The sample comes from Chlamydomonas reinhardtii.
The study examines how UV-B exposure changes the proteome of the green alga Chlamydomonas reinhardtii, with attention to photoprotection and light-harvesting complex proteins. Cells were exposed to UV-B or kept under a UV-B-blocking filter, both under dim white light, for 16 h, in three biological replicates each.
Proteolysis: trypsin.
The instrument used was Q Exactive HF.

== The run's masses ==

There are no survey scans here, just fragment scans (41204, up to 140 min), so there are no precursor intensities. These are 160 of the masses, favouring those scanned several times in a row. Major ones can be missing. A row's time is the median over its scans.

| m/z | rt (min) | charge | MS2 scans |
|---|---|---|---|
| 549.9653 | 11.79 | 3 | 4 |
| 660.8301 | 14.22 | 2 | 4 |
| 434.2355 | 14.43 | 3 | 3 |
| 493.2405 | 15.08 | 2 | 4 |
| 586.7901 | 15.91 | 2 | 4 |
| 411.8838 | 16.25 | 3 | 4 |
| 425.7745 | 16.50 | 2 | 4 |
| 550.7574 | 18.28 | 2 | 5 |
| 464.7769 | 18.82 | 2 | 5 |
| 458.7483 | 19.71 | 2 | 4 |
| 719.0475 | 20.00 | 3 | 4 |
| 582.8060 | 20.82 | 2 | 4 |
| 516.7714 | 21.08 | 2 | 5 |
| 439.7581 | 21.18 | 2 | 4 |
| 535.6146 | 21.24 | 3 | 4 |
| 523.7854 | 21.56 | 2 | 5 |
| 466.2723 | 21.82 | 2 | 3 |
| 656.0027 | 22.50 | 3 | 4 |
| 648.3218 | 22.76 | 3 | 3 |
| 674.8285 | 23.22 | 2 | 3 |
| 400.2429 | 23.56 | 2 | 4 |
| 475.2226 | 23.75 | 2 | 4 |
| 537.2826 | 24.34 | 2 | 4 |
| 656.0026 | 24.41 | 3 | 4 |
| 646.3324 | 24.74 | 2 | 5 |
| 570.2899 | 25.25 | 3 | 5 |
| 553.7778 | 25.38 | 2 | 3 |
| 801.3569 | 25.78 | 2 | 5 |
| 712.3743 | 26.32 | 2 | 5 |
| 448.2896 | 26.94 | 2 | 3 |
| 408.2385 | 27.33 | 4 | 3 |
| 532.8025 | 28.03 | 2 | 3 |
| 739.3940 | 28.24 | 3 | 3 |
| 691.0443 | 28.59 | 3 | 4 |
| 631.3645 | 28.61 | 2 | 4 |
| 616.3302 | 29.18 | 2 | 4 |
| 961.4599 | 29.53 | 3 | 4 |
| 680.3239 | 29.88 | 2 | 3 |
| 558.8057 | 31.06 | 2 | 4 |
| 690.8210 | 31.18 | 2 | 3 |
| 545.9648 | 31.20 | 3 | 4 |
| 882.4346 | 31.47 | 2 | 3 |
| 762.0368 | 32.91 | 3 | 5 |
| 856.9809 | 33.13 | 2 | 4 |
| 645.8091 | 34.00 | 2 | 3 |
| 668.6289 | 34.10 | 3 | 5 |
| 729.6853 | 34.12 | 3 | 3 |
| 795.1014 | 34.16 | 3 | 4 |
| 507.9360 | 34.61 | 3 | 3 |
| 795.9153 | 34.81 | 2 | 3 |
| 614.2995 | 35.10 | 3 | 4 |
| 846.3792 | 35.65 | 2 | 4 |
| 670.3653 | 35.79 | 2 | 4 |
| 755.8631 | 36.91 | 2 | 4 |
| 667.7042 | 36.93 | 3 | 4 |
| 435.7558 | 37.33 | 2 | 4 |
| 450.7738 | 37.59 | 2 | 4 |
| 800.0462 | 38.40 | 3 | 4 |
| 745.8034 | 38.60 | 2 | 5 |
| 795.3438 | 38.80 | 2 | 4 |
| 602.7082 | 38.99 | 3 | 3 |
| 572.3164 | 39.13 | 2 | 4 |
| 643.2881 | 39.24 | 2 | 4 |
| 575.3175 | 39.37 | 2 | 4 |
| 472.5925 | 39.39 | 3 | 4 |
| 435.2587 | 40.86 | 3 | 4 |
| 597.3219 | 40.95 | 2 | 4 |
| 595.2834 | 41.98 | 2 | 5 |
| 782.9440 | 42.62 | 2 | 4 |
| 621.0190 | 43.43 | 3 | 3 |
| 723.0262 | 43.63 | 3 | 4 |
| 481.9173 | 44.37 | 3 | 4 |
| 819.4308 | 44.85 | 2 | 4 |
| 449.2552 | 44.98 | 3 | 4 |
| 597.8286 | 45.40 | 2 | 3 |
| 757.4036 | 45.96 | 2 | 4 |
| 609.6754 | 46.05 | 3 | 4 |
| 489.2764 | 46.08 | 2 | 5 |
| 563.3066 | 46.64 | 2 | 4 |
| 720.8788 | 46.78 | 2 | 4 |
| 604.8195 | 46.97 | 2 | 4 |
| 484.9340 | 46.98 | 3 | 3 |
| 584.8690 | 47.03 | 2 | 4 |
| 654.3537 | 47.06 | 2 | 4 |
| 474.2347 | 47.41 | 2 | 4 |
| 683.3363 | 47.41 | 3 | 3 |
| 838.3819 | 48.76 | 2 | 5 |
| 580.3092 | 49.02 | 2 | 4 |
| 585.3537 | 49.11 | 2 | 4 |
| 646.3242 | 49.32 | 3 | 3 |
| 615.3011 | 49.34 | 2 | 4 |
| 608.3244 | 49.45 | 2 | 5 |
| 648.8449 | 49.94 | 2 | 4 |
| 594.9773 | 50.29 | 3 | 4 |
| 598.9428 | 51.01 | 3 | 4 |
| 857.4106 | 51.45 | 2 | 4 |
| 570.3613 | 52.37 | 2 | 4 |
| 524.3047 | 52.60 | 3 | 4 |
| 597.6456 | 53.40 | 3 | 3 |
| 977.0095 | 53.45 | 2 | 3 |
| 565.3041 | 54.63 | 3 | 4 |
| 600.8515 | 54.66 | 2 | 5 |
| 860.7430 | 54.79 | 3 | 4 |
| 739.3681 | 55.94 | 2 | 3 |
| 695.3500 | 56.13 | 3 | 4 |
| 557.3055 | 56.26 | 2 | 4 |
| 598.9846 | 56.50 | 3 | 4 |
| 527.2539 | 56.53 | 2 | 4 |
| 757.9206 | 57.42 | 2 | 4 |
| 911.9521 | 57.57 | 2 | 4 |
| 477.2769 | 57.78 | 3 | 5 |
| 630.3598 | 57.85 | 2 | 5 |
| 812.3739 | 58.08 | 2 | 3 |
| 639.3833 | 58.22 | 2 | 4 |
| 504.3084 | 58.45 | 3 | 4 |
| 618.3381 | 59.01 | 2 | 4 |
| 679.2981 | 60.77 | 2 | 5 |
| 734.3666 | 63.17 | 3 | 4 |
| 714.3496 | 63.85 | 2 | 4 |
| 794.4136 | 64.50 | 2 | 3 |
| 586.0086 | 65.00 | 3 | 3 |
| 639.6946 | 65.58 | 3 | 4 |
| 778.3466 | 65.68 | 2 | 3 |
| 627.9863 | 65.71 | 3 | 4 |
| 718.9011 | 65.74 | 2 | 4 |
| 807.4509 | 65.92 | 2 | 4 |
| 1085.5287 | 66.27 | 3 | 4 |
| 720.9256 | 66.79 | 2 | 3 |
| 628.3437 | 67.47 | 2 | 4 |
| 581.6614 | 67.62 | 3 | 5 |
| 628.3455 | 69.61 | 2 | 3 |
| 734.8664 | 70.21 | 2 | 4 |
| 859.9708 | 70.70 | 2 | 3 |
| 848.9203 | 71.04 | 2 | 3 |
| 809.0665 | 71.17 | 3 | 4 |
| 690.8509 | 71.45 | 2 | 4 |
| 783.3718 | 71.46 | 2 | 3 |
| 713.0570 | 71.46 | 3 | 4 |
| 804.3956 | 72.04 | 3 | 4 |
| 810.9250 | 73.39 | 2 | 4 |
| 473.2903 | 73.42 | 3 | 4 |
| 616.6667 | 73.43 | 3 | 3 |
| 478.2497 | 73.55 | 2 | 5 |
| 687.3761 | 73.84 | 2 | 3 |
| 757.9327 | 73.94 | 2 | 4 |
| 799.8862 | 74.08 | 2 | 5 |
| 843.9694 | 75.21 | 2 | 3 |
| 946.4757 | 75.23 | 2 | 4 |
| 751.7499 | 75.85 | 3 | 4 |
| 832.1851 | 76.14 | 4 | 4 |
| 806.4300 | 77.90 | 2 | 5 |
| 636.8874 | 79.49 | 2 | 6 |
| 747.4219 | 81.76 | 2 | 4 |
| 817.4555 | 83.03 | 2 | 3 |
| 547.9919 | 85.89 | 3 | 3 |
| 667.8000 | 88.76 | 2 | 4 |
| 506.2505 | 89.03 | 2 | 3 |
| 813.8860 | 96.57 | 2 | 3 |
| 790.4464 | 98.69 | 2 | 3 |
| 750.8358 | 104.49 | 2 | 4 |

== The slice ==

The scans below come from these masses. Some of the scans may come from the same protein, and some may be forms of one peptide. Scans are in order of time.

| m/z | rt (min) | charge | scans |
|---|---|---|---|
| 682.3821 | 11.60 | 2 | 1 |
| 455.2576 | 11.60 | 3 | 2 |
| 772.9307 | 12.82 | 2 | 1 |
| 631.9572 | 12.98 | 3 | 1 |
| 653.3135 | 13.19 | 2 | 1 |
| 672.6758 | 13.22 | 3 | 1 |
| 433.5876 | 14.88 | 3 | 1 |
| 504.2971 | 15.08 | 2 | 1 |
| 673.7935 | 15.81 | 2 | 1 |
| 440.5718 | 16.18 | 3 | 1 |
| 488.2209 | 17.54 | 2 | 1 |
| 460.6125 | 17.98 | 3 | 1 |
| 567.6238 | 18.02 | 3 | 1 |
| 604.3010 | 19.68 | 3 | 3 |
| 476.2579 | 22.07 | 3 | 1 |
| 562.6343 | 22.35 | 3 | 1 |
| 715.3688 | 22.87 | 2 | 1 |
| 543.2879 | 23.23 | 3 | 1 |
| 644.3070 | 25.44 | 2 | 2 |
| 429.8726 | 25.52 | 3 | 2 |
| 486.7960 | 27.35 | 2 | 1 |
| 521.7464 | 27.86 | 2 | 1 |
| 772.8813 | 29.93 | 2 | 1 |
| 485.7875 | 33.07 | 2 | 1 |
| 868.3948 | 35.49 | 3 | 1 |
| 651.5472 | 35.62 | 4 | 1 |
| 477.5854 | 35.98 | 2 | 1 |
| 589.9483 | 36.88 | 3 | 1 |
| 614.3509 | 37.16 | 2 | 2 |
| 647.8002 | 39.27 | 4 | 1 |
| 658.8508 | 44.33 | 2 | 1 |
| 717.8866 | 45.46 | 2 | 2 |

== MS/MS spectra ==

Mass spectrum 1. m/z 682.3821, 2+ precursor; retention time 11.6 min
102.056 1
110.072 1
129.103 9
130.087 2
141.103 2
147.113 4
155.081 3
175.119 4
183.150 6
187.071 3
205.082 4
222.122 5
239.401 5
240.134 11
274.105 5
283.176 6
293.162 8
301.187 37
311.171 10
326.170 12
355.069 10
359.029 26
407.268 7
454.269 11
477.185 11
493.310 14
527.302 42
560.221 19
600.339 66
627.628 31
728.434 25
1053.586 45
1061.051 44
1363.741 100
Annotation: y(1) at 147.113; y(3) at 301.187; y(6) at 600.339; y(7) at 728.434; y(10) at 1053.586; y(10)++ at 527.302; b(2) at 240.134; b(3) at 311.171; y(1)-H2O at 129.103; y(1)-NH3 at 130.087; b(2)-H2O at 222.122; b(3)-H2O at 293.162; a(3) at 283.176; internal-PG at 155.081; internal-PLD at 326.170; internal-PLDK at 454.269
Best candidate: [-17.0265]-QKAPLDKPTTPGK [0.99]

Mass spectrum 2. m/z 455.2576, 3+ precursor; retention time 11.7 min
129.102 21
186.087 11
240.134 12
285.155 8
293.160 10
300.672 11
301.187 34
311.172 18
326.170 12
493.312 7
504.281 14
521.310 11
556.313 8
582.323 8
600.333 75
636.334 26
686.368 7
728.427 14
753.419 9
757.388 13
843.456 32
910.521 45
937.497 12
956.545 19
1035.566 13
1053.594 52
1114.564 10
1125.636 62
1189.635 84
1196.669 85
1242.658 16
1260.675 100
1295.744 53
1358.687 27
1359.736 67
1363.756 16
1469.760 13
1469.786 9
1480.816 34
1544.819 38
The same neutral mass as scan 1, at another charge and at about the same time. The peaks in common include that scan's b(2), b(3), y(3), y(6), y(7) and y(10).
Annotation: y(3) at 301.187; y(6) at 600.333; y(6)++ at 300.672; y(7) at 728.427; y(8) at 843.456; y(9) at 956.545; y(10) at 1053.594; b(2) at 240.134; b(3) at 311.172; b(5) at 521.310; b(6) at 636.334; y(1)-H2O at 129.102; y(6)-H2O at 582.323; b(3)-H2O at 293.160; b(5)-NH3 at 504.281; a(5) at 493.312; parent at 1363.756; internal-PLD at 326.170
Best candidate: [-17.0265]-QKAPLDKPTTPGK [0.99]

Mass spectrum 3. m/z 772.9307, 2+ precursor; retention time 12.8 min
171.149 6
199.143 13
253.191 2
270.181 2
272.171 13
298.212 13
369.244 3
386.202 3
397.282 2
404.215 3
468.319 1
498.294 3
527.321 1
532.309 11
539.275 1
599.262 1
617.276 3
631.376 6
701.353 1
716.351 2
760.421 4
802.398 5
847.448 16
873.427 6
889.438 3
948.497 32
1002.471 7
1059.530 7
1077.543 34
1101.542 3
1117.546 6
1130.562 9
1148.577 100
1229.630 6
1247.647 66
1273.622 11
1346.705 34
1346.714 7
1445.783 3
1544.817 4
Annotation: y(3) at 404.215; y(4) at 532.309; y(5) at 631.376; y(6) at 760.421; y(7) at 847.448; y(8) at 948.497; y(9) at 1077.543; y(9)++ at 539.275; y(10) at 1148.577; y(11) at 1247.647; y(12) at 1346.714; y(13) at 1445.783; b(2) at 199.143; b(3) at 298.212; b(4) at 397.282; b(5) at 468.319; y(3)-H2O at 386.202; y(9)-H2O at 1059.530; y(10)-H2O at 1130.562; y(11)-H2O at 1229.630; a(2) at 171.149; internal-VVA at 270.181
Best candidate: VVVVAETSEVKQEK [0.99]
Probable second peptide in the scan: KAEVVESTSGGLDPR (2+), giving y(2) at 272.171; b(5) at 527.321; y(7) at 701.353; y(9) at 889.438; y(11) at 1117.546; b(13) at 1273.622

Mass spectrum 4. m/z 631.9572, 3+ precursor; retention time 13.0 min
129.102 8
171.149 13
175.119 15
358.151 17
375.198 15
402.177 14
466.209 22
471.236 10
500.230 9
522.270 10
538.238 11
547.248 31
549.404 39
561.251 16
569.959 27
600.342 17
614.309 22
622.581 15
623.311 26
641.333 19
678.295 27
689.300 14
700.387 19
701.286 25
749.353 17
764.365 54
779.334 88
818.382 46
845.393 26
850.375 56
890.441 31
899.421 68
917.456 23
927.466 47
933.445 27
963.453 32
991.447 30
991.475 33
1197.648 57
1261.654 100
Annotation: y(1) at 175.119; y(3) at 375.198; y(5) at 547.248; y(6) at 678.295; y(7) at 779.334; y(8) at 850.375; y(9) at 963.453; b(4) at 561.251; b(5) at 689.300; b(6)++ at 402.177; b(7)++ at 466.209
Best candidate: M[+15.9949]REQQNQLATMGDAER [0.99]

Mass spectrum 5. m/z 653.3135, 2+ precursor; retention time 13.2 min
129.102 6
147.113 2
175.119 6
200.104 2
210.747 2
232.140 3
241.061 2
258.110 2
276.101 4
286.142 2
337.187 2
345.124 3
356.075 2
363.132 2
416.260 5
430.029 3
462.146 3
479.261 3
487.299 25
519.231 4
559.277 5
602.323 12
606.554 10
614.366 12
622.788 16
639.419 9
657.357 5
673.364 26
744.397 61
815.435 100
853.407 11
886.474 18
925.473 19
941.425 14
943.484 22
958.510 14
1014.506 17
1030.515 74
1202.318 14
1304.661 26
Annotation: y(1) at 175.119; y(2) at 232.140; y(4) at 416.260; y(5) at 487.299; y(6) at 602.323; y(7) at 673.364; y(7)++ at 337.187; y(8) at 744.397; y(9) at 815.435; y(10) at 943.484; y(11) at 1030.515; b(3) at 276.101; b(4) at 363.132; y(10)-H2O at 925.473; b(4)-H2O at 345.124; internal-QA at 200.104; internal-AAD at 258.110
Best candidate: GAM[+15.9949]SQAAADAALGR [0.99]

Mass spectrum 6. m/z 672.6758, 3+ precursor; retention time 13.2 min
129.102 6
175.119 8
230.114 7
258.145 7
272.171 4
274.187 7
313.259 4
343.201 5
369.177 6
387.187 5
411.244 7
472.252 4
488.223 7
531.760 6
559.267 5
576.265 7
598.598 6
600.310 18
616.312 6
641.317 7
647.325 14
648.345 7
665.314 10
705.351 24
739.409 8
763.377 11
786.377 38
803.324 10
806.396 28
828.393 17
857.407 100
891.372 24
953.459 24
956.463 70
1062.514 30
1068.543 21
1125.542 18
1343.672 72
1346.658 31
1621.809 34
Annotation: y(1) at 175.119; y(7) at 705.351; y(8) at 806.396; y(9) at 953.459; y(11) at 1125.542; y(16) at 1621.809; b(3) at 258.145; b(7) at 648.345; b(8) at 763.377; b(13)-H2O++ at 647.325; internal-PGVD at 369.177; internal-TEVG at 387.187
Best candidate: VASHPGVDKTAFTGSTEVGR [0.90]

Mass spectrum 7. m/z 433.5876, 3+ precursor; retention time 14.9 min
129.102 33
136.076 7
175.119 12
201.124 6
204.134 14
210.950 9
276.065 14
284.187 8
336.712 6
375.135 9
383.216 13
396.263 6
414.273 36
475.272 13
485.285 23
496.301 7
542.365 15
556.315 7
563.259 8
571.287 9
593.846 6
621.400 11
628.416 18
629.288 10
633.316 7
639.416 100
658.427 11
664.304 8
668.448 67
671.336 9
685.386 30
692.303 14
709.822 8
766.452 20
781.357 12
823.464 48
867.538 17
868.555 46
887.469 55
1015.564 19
Annotation: y(2) at 204.134; y(4) at 414.273; y(9) at 887.469; y(10) at 1015.564; y(1)-H2O at 129.102; y(4)-H2O at 396.263; y(9)-CH4SO at 823.464; y(11)-NH3++ at 556.315
Best candidate: IGLKGPM[+15.9949]ATPIGK [0.90]

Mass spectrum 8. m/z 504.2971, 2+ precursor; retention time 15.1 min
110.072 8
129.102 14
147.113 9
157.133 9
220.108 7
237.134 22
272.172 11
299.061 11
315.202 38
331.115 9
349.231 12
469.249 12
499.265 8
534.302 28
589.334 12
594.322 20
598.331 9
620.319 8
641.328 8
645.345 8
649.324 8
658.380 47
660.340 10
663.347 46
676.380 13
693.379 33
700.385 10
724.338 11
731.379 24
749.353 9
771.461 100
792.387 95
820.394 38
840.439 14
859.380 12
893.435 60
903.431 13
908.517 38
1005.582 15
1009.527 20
Annotation: y(1) at 147.113; y(3) at 315.202; y(6) at 658.380; y(7) at 771.461; y(8) at 908.517; b(2) at 237.134; y(1)-H2O at 129.102; imm H at 110.072
Best candidate: VHLTLEPAK [0.99]

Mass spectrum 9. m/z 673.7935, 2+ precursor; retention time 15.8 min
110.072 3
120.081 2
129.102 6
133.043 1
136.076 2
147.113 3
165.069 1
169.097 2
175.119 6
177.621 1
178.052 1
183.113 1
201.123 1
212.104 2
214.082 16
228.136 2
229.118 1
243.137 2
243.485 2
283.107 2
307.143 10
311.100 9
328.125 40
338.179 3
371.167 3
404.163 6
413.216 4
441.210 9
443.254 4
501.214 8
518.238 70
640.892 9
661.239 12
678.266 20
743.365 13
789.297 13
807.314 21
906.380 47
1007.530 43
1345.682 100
Annotation: y(1) at 147.113; y(2) at 307.143; y(4) at 518.238; y(5) at 678.266; y(6) at 807.314; y(6)++ at 404.163; y(7) at 906.380; b(2) at 214.082; b(3) at 328.125; b(4) at 441.210; y(1)-H2O at 129.102; y(4)-NH3 at 501.214; y(5)-NH3 at 661.239; y(6)-H2O at 789.297; b(3)-NH3 at 311.100; a(4) at 413.216; internal-VE-CO at 201.123; internal-PN at 212.104; internal-NL at 228.136; internal-VE at 229.118; imm C(cam) at 133.043
Best candidate: [+27.9949]-GQNLVEC[+57.0215]PNC[+57.0215]K [0.90]

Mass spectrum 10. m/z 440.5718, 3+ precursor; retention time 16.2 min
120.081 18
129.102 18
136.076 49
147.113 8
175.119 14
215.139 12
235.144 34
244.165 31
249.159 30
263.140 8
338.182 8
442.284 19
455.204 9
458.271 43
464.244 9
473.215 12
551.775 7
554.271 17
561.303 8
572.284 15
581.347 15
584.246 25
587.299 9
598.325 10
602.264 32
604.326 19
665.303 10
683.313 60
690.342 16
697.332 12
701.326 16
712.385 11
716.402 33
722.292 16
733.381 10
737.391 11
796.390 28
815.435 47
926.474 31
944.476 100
Annotation: y(1) at 147.113; y(2) at 244.165; y(5) at 581.347; y(7) at 815.435; y(8) at 944.476; b(2) at 263.140; b(10)++ at 587.299; y(1)-H2O at 129.102; y(8)-H2O at 926.474; a(2) at 235.144; internal-HTV at 338.182; internal-AYHT at 473.215; imm Y at 136.076
Best candidate: VYIEAYHTVPK [0.99]

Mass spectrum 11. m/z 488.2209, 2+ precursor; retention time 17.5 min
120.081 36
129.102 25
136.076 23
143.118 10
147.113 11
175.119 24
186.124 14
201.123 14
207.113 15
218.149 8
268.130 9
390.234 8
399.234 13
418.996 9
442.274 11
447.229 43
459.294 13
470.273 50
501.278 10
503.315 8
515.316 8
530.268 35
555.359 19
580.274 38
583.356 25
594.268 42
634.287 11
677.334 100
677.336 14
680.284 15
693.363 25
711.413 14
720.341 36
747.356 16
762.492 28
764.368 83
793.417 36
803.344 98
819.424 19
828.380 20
Annotation: y(1) at 175.119; y(4) at 447.229; y(5) at 594.268; y(7) at 828.380; y(5)-CH4SO at 530.268; y(6)-CH4SO at 677.336; y(7)-CH4SO at 764.368; a(2) at 207.113; imm F at 120.081
Best candidate: FSFM[+15.9949]ANSR [0.99]

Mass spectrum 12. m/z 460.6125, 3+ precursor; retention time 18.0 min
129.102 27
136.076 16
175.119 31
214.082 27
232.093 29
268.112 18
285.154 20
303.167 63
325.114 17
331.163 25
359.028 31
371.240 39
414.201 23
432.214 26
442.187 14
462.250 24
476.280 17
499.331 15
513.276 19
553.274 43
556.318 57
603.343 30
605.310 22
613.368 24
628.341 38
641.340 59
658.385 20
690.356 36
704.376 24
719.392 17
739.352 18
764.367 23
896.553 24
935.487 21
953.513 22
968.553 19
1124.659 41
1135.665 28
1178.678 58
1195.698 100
Annotation: y(1) at 175.119; y(8) at 896.553; y(10) at 1124.659; y(11) at 1195.698; y(11)-NH3 at 1178.678
Best candidate: ALALDIAAGRRPR [0.90]

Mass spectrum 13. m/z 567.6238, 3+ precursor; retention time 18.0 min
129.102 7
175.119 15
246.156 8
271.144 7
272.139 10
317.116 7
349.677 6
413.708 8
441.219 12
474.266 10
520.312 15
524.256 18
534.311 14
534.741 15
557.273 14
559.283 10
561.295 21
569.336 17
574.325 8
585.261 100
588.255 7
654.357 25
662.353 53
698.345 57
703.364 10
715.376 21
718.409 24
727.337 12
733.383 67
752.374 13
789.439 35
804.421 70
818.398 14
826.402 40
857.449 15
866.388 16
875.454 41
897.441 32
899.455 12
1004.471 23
Annotation: y(1) at 175.119; y(2) at 246.156; y(4) at 474.266; y(5) at 561.295; y(6) at 662.353; y(7) at 733.383; y(8) at 804.421; y(9) at 875.454; b(2) at 272.139; b(5) at 585.261; b(6) at 698.345; b(6)++ at 349.677; b(7) at 826.402; b(7)++ at 413.708; b(8) at 897.441; y(9)-H2O at 857.449
Best candidate: RDPSELQAAATSVEAR [0.99]

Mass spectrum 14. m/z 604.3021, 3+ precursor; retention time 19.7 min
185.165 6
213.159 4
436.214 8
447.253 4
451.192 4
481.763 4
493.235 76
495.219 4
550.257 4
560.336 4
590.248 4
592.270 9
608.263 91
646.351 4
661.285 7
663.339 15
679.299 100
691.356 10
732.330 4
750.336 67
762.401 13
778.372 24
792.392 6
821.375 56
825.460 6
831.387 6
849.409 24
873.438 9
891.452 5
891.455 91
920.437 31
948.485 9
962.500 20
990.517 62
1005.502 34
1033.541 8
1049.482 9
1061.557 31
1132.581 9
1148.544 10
Annotation: y(4) at 436.214; y(5) at 493.235; y(6) at 608.263; y(7) at 679.299; y(8) at 750.336; y(9) at 821.375; y(10) at 920.437; y(11) at 1049.482; y(12) at 1148.544; y(17)++ at 849.409; b(2) at 213.159; b(6) at 663.339; b(7) at 762.401; b(8) at 891.455; b(9) at 990.517; b(10) at 1061.557; b(11) at 1132.581; y(6)-H2O at 590.248; y(7)-H2O at 661.285; y(8)-H2O at 732.330; b(8)-H2O at 873.438; a(2) at 185.165; internal-SPHE at 451.192; internal-HEVE at 495.219; internal-PHEVE at 592.270
Best candidate: LVSPHEVEVAAADGSSSR [0.99]

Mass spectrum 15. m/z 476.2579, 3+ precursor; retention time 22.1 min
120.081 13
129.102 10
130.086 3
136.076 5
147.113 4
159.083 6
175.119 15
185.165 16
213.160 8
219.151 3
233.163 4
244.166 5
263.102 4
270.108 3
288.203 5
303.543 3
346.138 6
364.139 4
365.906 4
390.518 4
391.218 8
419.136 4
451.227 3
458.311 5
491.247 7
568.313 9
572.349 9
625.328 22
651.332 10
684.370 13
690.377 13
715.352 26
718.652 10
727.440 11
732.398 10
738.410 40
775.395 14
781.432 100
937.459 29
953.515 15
Annotation: none
Best candidate: unassigned

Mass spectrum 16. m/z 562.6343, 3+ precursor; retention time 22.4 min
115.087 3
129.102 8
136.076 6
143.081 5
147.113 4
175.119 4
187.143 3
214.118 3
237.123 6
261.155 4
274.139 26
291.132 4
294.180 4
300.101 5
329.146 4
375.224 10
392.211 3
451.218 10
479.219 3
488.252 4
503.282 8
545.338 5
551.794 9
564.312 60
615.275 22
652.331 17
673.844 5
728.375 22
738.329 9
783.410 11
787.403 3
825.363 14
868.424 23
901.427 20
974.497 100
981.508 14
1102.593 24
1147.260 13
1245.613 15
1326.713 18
Annotation: y(1) at 147.113; y(3) at 261.155; y(5) at 503.282; y(9) at 974.497; y(10) at 1102.593; y(10)++ at 551.794; b(2) at 143.081; b(3) at 214.118; y(1)-H2O at 129.102; y(12)-NH3 at 1326.713; y(13)-NH3++ at 728.375; a(2) at 115.087; internal-AEQ at 329.146
Best candidate: AAAEQLKPC[+57.0215]TLELGGK [0.90]

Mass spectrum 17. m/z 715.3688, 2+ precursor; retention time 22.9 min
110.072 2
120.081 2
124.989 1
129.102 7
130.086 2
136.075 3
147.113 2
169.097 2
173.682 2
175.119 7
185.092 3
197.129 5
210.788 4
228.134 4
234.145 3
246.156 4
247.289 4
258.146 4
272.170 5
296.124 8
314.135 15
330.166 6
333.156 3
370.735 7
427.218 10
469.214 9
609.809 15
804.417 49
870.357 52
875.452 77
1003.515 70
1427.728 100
Relative to scan 13, the neutral mass is about 271.13 Da lighter. Recurring here: scan 13's y(1), y(2), y(8) and y(9). Shifted by that mass: scan 13's b(5) to 314.135 (b(3) here), b(6) to 427.218 (b(4) here).
Annotation: y(1) at 175.119; y(2) at 246.156; y(8) at 804.417; y(9) at 875.452; y(10) at 1003.515; b(2) at 185.092; b(3) at 314.135; b(4) at 427.218; b(3)-H2O at 296.124; internal-SEL at 330.166
Best candidate: PSELQAAATSVEAR [0.99]

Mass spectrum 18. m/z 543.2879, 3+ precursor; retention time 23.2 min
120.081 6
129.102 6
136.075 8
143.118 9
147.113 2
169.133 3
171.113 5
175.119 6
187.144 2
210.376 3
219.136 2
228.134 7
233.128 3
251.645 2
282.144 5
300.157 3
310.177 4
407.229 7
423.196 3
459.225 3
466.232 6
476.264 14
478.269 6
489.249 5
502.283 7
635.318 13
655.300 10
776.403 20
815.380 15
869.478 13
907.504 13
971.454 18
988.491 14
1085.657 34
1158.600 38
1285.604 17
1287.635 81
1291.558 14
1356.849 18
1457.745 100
Annotation: y(1) at 175.119; y(4) at 502.283; y(4)++ at 251.645; y(8)++ at 466.232; y(9) at 988.491; y(11) at 1158.600; y(12) at 1287.635; y(14) at 1457.745; b(2) at 171.113; b(3) at 228.134; y(5)-H2O++ at 300.157; y(7)-NH3 at 815.380; y(9)-NH3 at 971.454; y(12)-H2O++ at 635.318; a(2) at 143.118
Best candidate: GLGLEAVGVNTDNRGR [0.99]

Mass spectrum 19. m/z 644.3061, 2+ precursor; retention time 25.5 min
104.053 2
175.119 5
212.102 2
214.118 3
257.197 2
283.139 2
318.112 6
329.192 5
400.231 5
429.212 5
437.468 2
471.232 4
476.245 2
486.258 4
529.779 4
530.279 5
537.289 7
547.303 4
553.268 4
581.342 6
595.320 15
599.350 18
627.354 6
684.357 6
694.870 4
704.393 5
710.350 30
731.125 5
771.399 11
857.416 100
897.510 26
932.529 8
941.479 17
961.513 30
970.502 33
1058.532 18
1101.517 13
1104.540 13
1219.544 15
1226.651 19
Annotation: y(1) at 175.119; y(4) at 595.320; y(5) at 710.350; y(6) at 857.416; y(6)++ at 429.212; y(7) at 970.502; b(3) at 318.112; imm M at 104.053
Best candidate: ADMIFDEYKR [0.99]

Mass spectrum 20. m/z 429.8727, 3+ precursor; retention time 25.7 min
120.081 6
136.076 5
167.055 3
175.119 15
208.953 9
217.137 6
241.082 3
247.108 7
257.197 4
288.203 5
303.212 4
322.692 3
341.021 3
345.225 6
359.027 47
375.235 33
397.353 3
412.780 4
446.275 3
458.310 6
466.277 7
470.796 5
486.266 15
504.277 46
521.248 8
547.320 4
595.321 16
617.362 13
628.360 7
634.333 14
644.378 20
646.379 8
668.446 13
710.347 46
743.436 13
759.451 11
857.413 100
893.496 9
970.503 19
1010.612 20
The same neutral mass as scan 19, at another charge and at about the same time. Shared peaks include scan 19's y(1), y(4), y(5), y(6) and y(7).
Annotation: y(1) at 175.119; y(2) at 303.212; y(3) at 466.277; y(4) at 595.321; y(5) at 710.347; y(6) at 857.413; y(7) at 970.503; imm F at 120.081; imm Y at 136.076
Best candidate: ADMIFDEYKR [0.99]

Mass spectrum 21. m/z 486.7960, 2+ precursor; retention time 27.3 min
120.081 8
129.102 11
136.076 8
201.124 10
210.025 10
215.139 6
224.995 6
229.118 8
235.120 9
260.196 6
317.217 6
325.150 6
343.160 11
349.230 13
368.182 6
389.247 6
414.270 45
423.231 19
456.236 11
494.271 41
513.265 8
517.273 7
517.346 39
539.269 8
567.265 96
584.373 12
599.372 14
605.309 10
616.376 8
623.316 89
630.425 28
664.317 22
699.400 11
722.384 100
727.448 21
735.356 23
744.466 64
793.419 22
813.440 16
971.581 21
Annotation: y(4) at 517.346; y(5) at 630.425; y(6) at 744.466; b(2) at 229.118; b(3) at 343.160; b(4) at 456.236; y(1)-H2O at 129.102; y(6)-NH3 at 727.448; b(3)-H2O at 325.150; a(2) at 201.124
Best candidate: [+27.9949]-SLNLTLRK [0.30]; else another sequence or form [0.70]

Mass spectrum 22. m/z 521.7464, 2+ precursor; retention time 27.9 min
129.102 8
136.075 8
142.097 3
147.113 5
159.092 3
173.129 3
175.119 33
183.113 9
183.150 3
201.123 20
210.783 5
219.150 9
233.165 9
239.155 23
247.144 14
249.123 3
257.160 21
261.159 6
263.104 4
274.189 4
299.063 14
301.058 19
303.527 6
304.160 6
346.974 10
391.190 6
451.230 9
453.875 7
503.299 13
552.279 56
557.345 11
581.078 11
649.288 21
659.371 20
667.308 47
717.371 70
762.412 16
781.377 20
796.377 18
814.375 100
Annotation: y(1) at 175.119; y(2) at 304.160; y(3) at 451.230; y(4) at 552.279; y(5) at 667.308; y(6) at 814.375; y(5)-H2O at 649.288; a(2) at 201.123; internal-VF-CO at 219.150; internal-VF at 247.144; internal-TF at 249.123; internal-FD at 263.104
Best candidate: EVFDTFER [0.99]

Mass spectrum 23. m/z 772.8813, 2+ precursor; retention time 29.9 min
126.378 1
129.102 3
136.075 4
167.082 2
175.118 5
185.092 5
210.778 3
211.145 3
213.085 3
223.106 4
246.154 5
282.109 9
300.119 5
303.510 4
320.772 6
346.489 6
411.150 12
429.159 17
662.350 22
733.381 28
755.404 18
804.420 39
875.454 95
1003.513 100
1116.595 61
Against scan 17, this peptide measures about 115.03 Da heavier. Recurring here: that scan's y(1), y(2), y(8), y(9) and y(10). Moved by the same mass: scan 17's b(2) to 300.119 (b(3) here), b(3) to 429.159 (b(4) here).
Annotation: y(1) at 175.118; y(2) at 246.154; y(6) at 662.350; y(7) at 733.381; y(8) at 804.420; y(9) at 875.454; y(10) at 1003.513; y(11) at 1116.595; b(2) at 213.085; b(3) at 300.119; b(4) at 429.159; b(3)-H2O at 282.109; b(4)-H2O at 411.150; a(2) at 185.092
Best candidate: DPSELQAAATSVEAR [0.99]

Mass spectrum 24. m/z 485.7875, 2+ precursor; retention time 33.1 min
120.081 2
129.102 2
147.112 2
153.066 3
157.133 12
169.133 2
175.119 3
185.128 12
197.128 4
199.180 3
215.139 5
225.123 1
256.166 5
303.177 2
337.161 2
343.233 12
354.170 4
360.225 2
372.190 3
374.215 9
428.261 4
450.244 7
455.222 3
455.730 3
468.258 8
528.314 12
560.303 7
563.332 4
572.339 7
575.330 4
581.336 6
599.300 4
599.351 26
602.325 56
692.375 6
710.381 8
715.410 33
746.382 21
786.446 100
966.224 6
Compared with scan 12, the neutral mass is about 409.26 Da lighter. The peaks in common include scan 12's y(1). Moved by the same mass: that scan's y(10) to 715.410 (y(7) here), y(11) to 786.446 (y(8) here).
Annotation: y(1) at 175.119; y(3) at 303.177; y(4) at 374.215; y(6) at 602.325; y(7) at 715.410; y(8) at 786.446; b(2) at 185.128; b(3) at 256.166; a(2) at 157.133
Best candidate: ALALDIAAGR [0.98]

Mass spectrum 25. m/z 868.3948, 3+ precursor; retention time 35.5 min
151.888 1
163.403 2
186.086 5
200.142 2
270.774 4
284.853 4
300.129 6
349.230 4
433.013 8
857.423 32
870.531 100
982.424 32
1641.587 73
Annotation: y(6) at 857.423; b(2) at 186.086; b(3) at 300.129
Best candidate: GQNLVEC[+57.0215]PNC[+57.0215]KADM[+15.9949]IFDEYKR [0.60]; else another sequence or form [0.40]

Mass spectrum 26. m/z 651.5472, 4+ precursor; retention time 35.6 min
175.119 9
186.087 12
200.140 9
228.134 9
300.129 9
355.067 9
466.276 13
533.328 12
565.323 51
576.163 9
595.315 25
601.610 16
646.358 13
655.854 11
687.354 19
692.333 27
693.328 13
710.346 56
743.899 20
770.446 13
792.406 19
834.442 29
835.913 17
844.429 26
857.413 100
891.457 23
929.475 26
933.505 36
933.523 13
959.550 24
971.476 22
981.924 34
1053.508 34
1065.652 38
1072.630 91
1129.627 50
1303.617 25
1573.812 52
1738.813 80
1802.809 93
Relative to scan 19, the neutral mass is about 1315.56 Da heavier. Recurring here: scan 19's y(1), y(4), y(5) and y(6).
Annotation: y(1) at 175.119; y(3) at 466.276; y(4) at 595.315; y(5) at 710.346; y(6) at 857.413; y(14) at 1802.809; y(14)+++ at 601.610; y(15)++ at 981.924; b(2) at 186.087; b(3) at 300.129; y(5)-H2O at 692.333; y(14)-CH4SO at 1738.813
Best candidate: GQNLVEC[+57.0215]PNC[+57.0215]KADM[+15.9949]IFDEYKR [0.99]

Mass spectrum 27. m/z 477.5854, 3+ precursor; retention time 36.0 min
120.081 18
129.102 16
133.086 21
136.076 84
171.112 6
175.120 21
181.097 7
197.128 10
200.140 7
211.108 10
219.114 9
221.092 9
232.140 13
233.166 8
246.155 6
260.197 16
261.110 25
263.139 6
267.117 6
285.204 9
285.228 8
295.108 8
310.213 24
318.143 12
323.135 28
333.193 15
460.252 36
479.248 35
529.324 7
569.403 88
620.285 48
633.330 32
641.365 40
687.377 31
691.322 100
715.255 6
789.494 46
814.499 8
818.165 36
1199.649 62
Annotation: y(1) at 175.120; y(2) at 232.140; y(3)++ at 181.097; y(4) at 460.252; y(5) at 620.285; y(6) at 691.322; b(7) at 641.365
Best candidate: AAQLGLSVAC[+57.0215]VEGR [0.99]

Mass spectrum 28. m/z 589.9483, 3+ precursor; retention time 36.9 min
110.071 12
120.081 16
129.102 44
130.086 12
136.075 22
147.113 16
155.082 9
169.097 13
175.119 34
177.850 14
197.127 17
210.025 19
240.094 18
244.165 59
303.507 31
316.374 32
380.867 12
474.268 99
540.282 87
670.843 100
Annotation: none
Best candidate: unknown

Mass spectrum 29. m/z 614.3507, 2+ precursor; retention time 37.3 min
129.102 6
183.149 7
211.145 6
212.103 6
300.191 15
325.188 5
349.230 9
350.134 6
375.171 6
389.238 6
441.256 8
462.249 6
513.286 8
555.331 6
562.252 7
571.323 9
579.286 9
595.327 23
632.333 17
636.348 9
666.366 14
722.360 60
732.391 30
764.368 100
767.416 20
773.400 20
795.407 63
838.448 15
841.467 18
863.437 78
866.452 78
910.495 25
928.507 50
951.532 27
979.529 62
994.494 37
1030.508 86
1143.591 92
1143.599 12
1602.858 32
Annotation: y(3) at 300.191; b(9) at 841.467; b(10) at 928.507; b(11)++ at 513.286; b(2)-NH3 at 211.145; b(10)-H2O at 910.495
Best candidate: VKSGELGGLSPLA [0.80]; else another sequence or form [0.20]
Probable second peptide in the scan: M[+15.9949]LNPNIIGAEHYNIAR (3+), giving b(3) at 375.171; y(5) at 636.348; y(6) at 773.400; y(9) at 1030.508; y(10) at 1143.591

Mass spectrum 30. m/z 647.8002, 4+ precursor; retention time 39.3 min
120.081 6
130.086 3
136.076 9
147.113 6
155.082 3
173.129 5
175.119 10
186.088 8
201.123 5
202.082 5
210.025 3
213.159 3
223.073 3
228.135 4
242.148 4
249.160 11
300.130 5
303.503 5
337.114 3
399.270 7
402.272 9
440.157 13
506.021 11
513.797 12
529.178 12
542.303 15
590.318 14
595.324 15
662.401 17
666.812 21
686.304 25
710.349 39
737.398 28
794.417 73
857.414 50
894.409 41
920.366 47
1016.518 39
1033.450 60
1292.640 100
Annotation: y(1) at 175.119; y(4) at 595.324; y(5) at 710.349; y(6) at 857.414; b(2) at 186.088; b(3) at 300.130; b(12)++ at 686.304; imm F at 120.081; imm Y at 136.076
Best candidate: GQNLVEC[+57.0215]PNC[+57.0215]KADMIFDEYKR as its M+1 isotope [0.80]; else GQNLVEC[+57.0215]PN[+0.9840]C[+57.0215]KADMIFDEYKR [0.05]

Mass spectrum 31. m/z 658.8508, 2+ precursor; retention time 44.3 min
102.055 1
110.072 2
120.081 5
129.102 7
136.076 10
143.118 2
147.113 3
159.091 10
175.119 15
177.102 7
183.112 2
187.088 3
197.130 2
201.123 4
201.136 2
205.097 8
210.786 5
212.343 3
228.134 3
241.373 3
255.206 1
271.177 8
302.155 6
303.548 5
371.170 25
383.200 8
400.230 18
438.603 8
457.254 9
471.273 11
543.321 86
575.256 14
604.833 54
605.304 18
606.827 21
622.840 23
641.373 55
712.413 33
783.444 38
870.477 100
Annotation: y(1) at 175.119; y(3) at 400.230; y(4) at 471.273; y(6) at 641.373; y(7) at 712.413; y(8) at 783.444; y(9) at 870.477; b(2) at 205.097; y(3)-NH3 at 383.200; b(2)-H2O at 187.088; a(2) at 177.102; internal-LS-H2O at 183.112; internal-LS at 201.123; imm E at 102.055; imm F at 120.081
Best candidate: GFELSAAGLAPQR [0.99]

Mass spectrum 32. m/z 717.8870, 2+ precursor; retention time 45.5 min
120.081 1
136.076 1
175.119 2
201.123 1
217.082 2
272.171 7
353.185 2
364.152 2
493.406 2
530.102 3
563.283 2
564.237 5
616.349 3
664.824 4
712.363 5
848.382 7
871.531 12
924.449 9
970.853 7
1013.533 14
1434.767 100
Annotation: y(1) at 175.119; y(8) at 871.531; b(4) at 564.237; b(7) at 848.382; parent at 1434.767; imm Y at 136.076
Best candidate: [+27.9949]-TRYDGINLVTVR [0.35]; else another sequence or form [0.65]

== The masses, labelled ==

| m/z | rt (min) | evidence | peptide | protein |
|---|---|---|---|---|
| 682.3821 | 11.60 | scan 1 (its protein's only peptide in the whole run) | [-17.0265]-QKAPLDKPTTPGK | Uncharacterized protein (A8HMM7) (rests on one peptide) |
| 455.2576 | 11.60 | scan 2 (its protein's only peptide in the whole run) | [-17.0265]-QKAPLDKPTTPGK | Uncharacterized protein (A8HMM7) (rests on one peptide) |
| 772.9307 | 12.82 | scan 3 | VVVVAETSEVKQEK | Uncharacterized protein (A8ITK6) |
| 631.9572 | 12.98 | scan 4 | M[+15.9949]REQQNQLATMGDAER | Chromatin-remodelling complex ATPase ISWI2 (Q4JLR9) |
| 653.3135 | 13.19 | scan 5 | GAM[+15.9949]SQAAADAALGR | Uncharacterized protein (A0A2K3CS97) |
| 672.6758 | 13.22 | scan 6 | VASHPGVDKTAFTGSTEVGR | Aldehyde dehydrogenase domain-containing protein (A0A2K3D399) |
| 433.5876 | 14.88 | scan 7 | IGLKGPM[+15.9949]ATPIGK | Isopropylmalate dehydrogenase-like domain-containing protein (A0A2K3E3Z0) |
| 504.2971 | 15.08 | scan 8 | VHLTLEPAK | Dihydrolipoyl dehydrogenase (A8J1T4) |
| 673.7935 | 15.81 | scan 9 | [+27.9949]-GQNLVEC[+57.0215]PNC[+57.0215]K | Uncharacterized protein (A8ITK6) |
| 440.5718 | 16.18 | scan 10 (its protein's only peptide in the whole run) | VYIEAYHTVPK | Channelopsin 1 (A0A2K3CXC9) (rests on one peptide) |
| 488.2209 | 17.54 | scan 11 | FSFM[+15.9949]ANSR | Dihydrolipoyl dehydrogenase (A8J1T4) |
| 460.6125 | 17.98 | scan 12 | ALALDIAAGRRPR | Uncharacterized protein (A0A2K3CS97) |
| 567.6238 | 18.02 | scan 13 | RDPSELQAAATSVEAR | Mitochondrial NADH:ubiquinone oxidoreductase 16 kDa subunit (Q6QAY0) |
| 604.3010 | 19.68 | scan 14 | LVSPHEVEVAAADGSSSR | Dihydrolipoyl dehydrogenase (A8J1T4) |
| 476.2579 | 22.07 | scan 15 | unknown | - |
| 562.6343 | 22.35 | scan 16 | AAAEQLKPC[+57.0215]TLELGGK | Aldehyde dehydrogenase domain-containing protein (A0A2K3D399) |
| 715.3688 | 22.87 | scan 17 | PSELQAAATSVEAR | Mitochondrial NADH:ubiquinone oxidoreductase 16 kDa subunit (Q6QAY0) |
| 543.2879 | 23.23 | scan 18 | GLGLEAVGVNTDNRGR | Dihydrolipoyl dehydrogenase (A8J1T4) |
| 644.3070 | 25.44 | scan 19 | ADMIFDEYKR | Uncharacterized protein (A8ITK6) |
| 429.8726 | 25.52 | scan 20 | ADMIFDEYKR | Uncharacterized protein (A8ITK6) |
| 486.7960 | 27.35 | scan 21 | [+27.9949]-SLNLTLRK (only a guess) | Isopropylmalate dehydrogenase-like domain-containing protein (A0A2K3E3Z0), if the peptide is right |
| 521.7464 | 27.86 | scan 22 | EVFDTFER | heme oxygenase (biliverdin-producing) (A0A2K3D9D4) |
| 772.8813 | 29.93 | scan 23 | DPSELQAAATSVEAR | Mitochondrial NADH:ubiquinone oxidoreductase 16 kDa subunit (Q6QAY0) |
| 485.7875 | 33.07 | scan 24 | ALALDIAAGR | Uncharacterized protein (A0A2K3CS97) |
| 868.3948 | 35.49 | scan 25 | GQNLVEC[+57.0215]PNC[+57.0215]KADM[+15.9949]IFDEYKR (uncertain) | Uncharacterized protein (A8ITK6), if the peptide is right |
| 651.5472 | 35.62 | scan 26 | GQNLVEC[+57.0215]PNC[+57.0215]KADM[+15.9949]IFDEYKR | Uncharacterized protein (A8ITK6) |
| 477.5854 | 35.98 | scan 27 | AAQLGLSVAC[+57.0215]VEGR | Dihydrolipoyl dehydrogenase (A8J1T4) |
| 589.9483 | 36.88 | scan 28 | unknown | - |
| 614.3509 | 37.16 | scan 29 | VKSGELGGLSPLA (uncertain) | Mitochondrial NADH:ubiquinone oxidoreductase 16 kDa subunit (Q6QAY0), if the peptide is right |
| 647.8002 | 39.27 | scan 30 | GQNLVEC[+57.0215]PNC[+57.0215]KADMIFDEYKR as its M+1 isotope (uncertain) | Uncharacterized protein (A8ITK6) |
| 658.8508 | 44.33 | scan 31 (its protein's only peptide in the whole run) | GFELSAAGLAPQR | MYND-type domain-containing protein (A0A2K3DQT1) (rests on one peptide) |
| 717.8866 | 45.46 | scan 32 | [+27.9949]-TRYDGINLVTVR (only a guess) | Isopropylmalate dehydrogenase-like domain-containing protein (A0A2K3E3Z0), if the peptide is right |

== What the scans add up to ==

- Scans 3, 9, 19, 20, 26 and 30: 4 peptides of Uncharacterized protein (CHLRE_07g340200v5, A8ITK6). These scans cover residues 278-312 of its 333 residues. Scan 25 may belong here too.
- Scans 5, 12 and 24: 3 peptides of Uncharacterized protein (CHLRE_16g695050v5, A0A2K3CS97). These scans cover residues 196-208 and 364-377 of its 734 residues.
- Scans 6 and 16: 2 peptides of Aldehyde dehydrogenase domain-containing protein (CHLRE_12g500150v5, A0A2K3D399). These scans cover residues 267-286 and 291-306 of its 534 residues.
- Scans 8, 11, 14, 18 and 27: 5 peptides of Dihydrolipoyl dehydrogenase (CHLRE_18g749847v5, A8J1T4). These scans cover residues 56-69, 151-168, 282-290, 314-329 and 414-421 of its 502 residues.
- Scans 13, 17 and 23: 3 peptides of Mitochondrial NADH:ubiquinone oxidoreductase 16 kDa subunit (CHLRE_08g378050v5, Q6QAY0). These scans cover residues 102-117 of its 130 residues. Scan 29 may belong here too.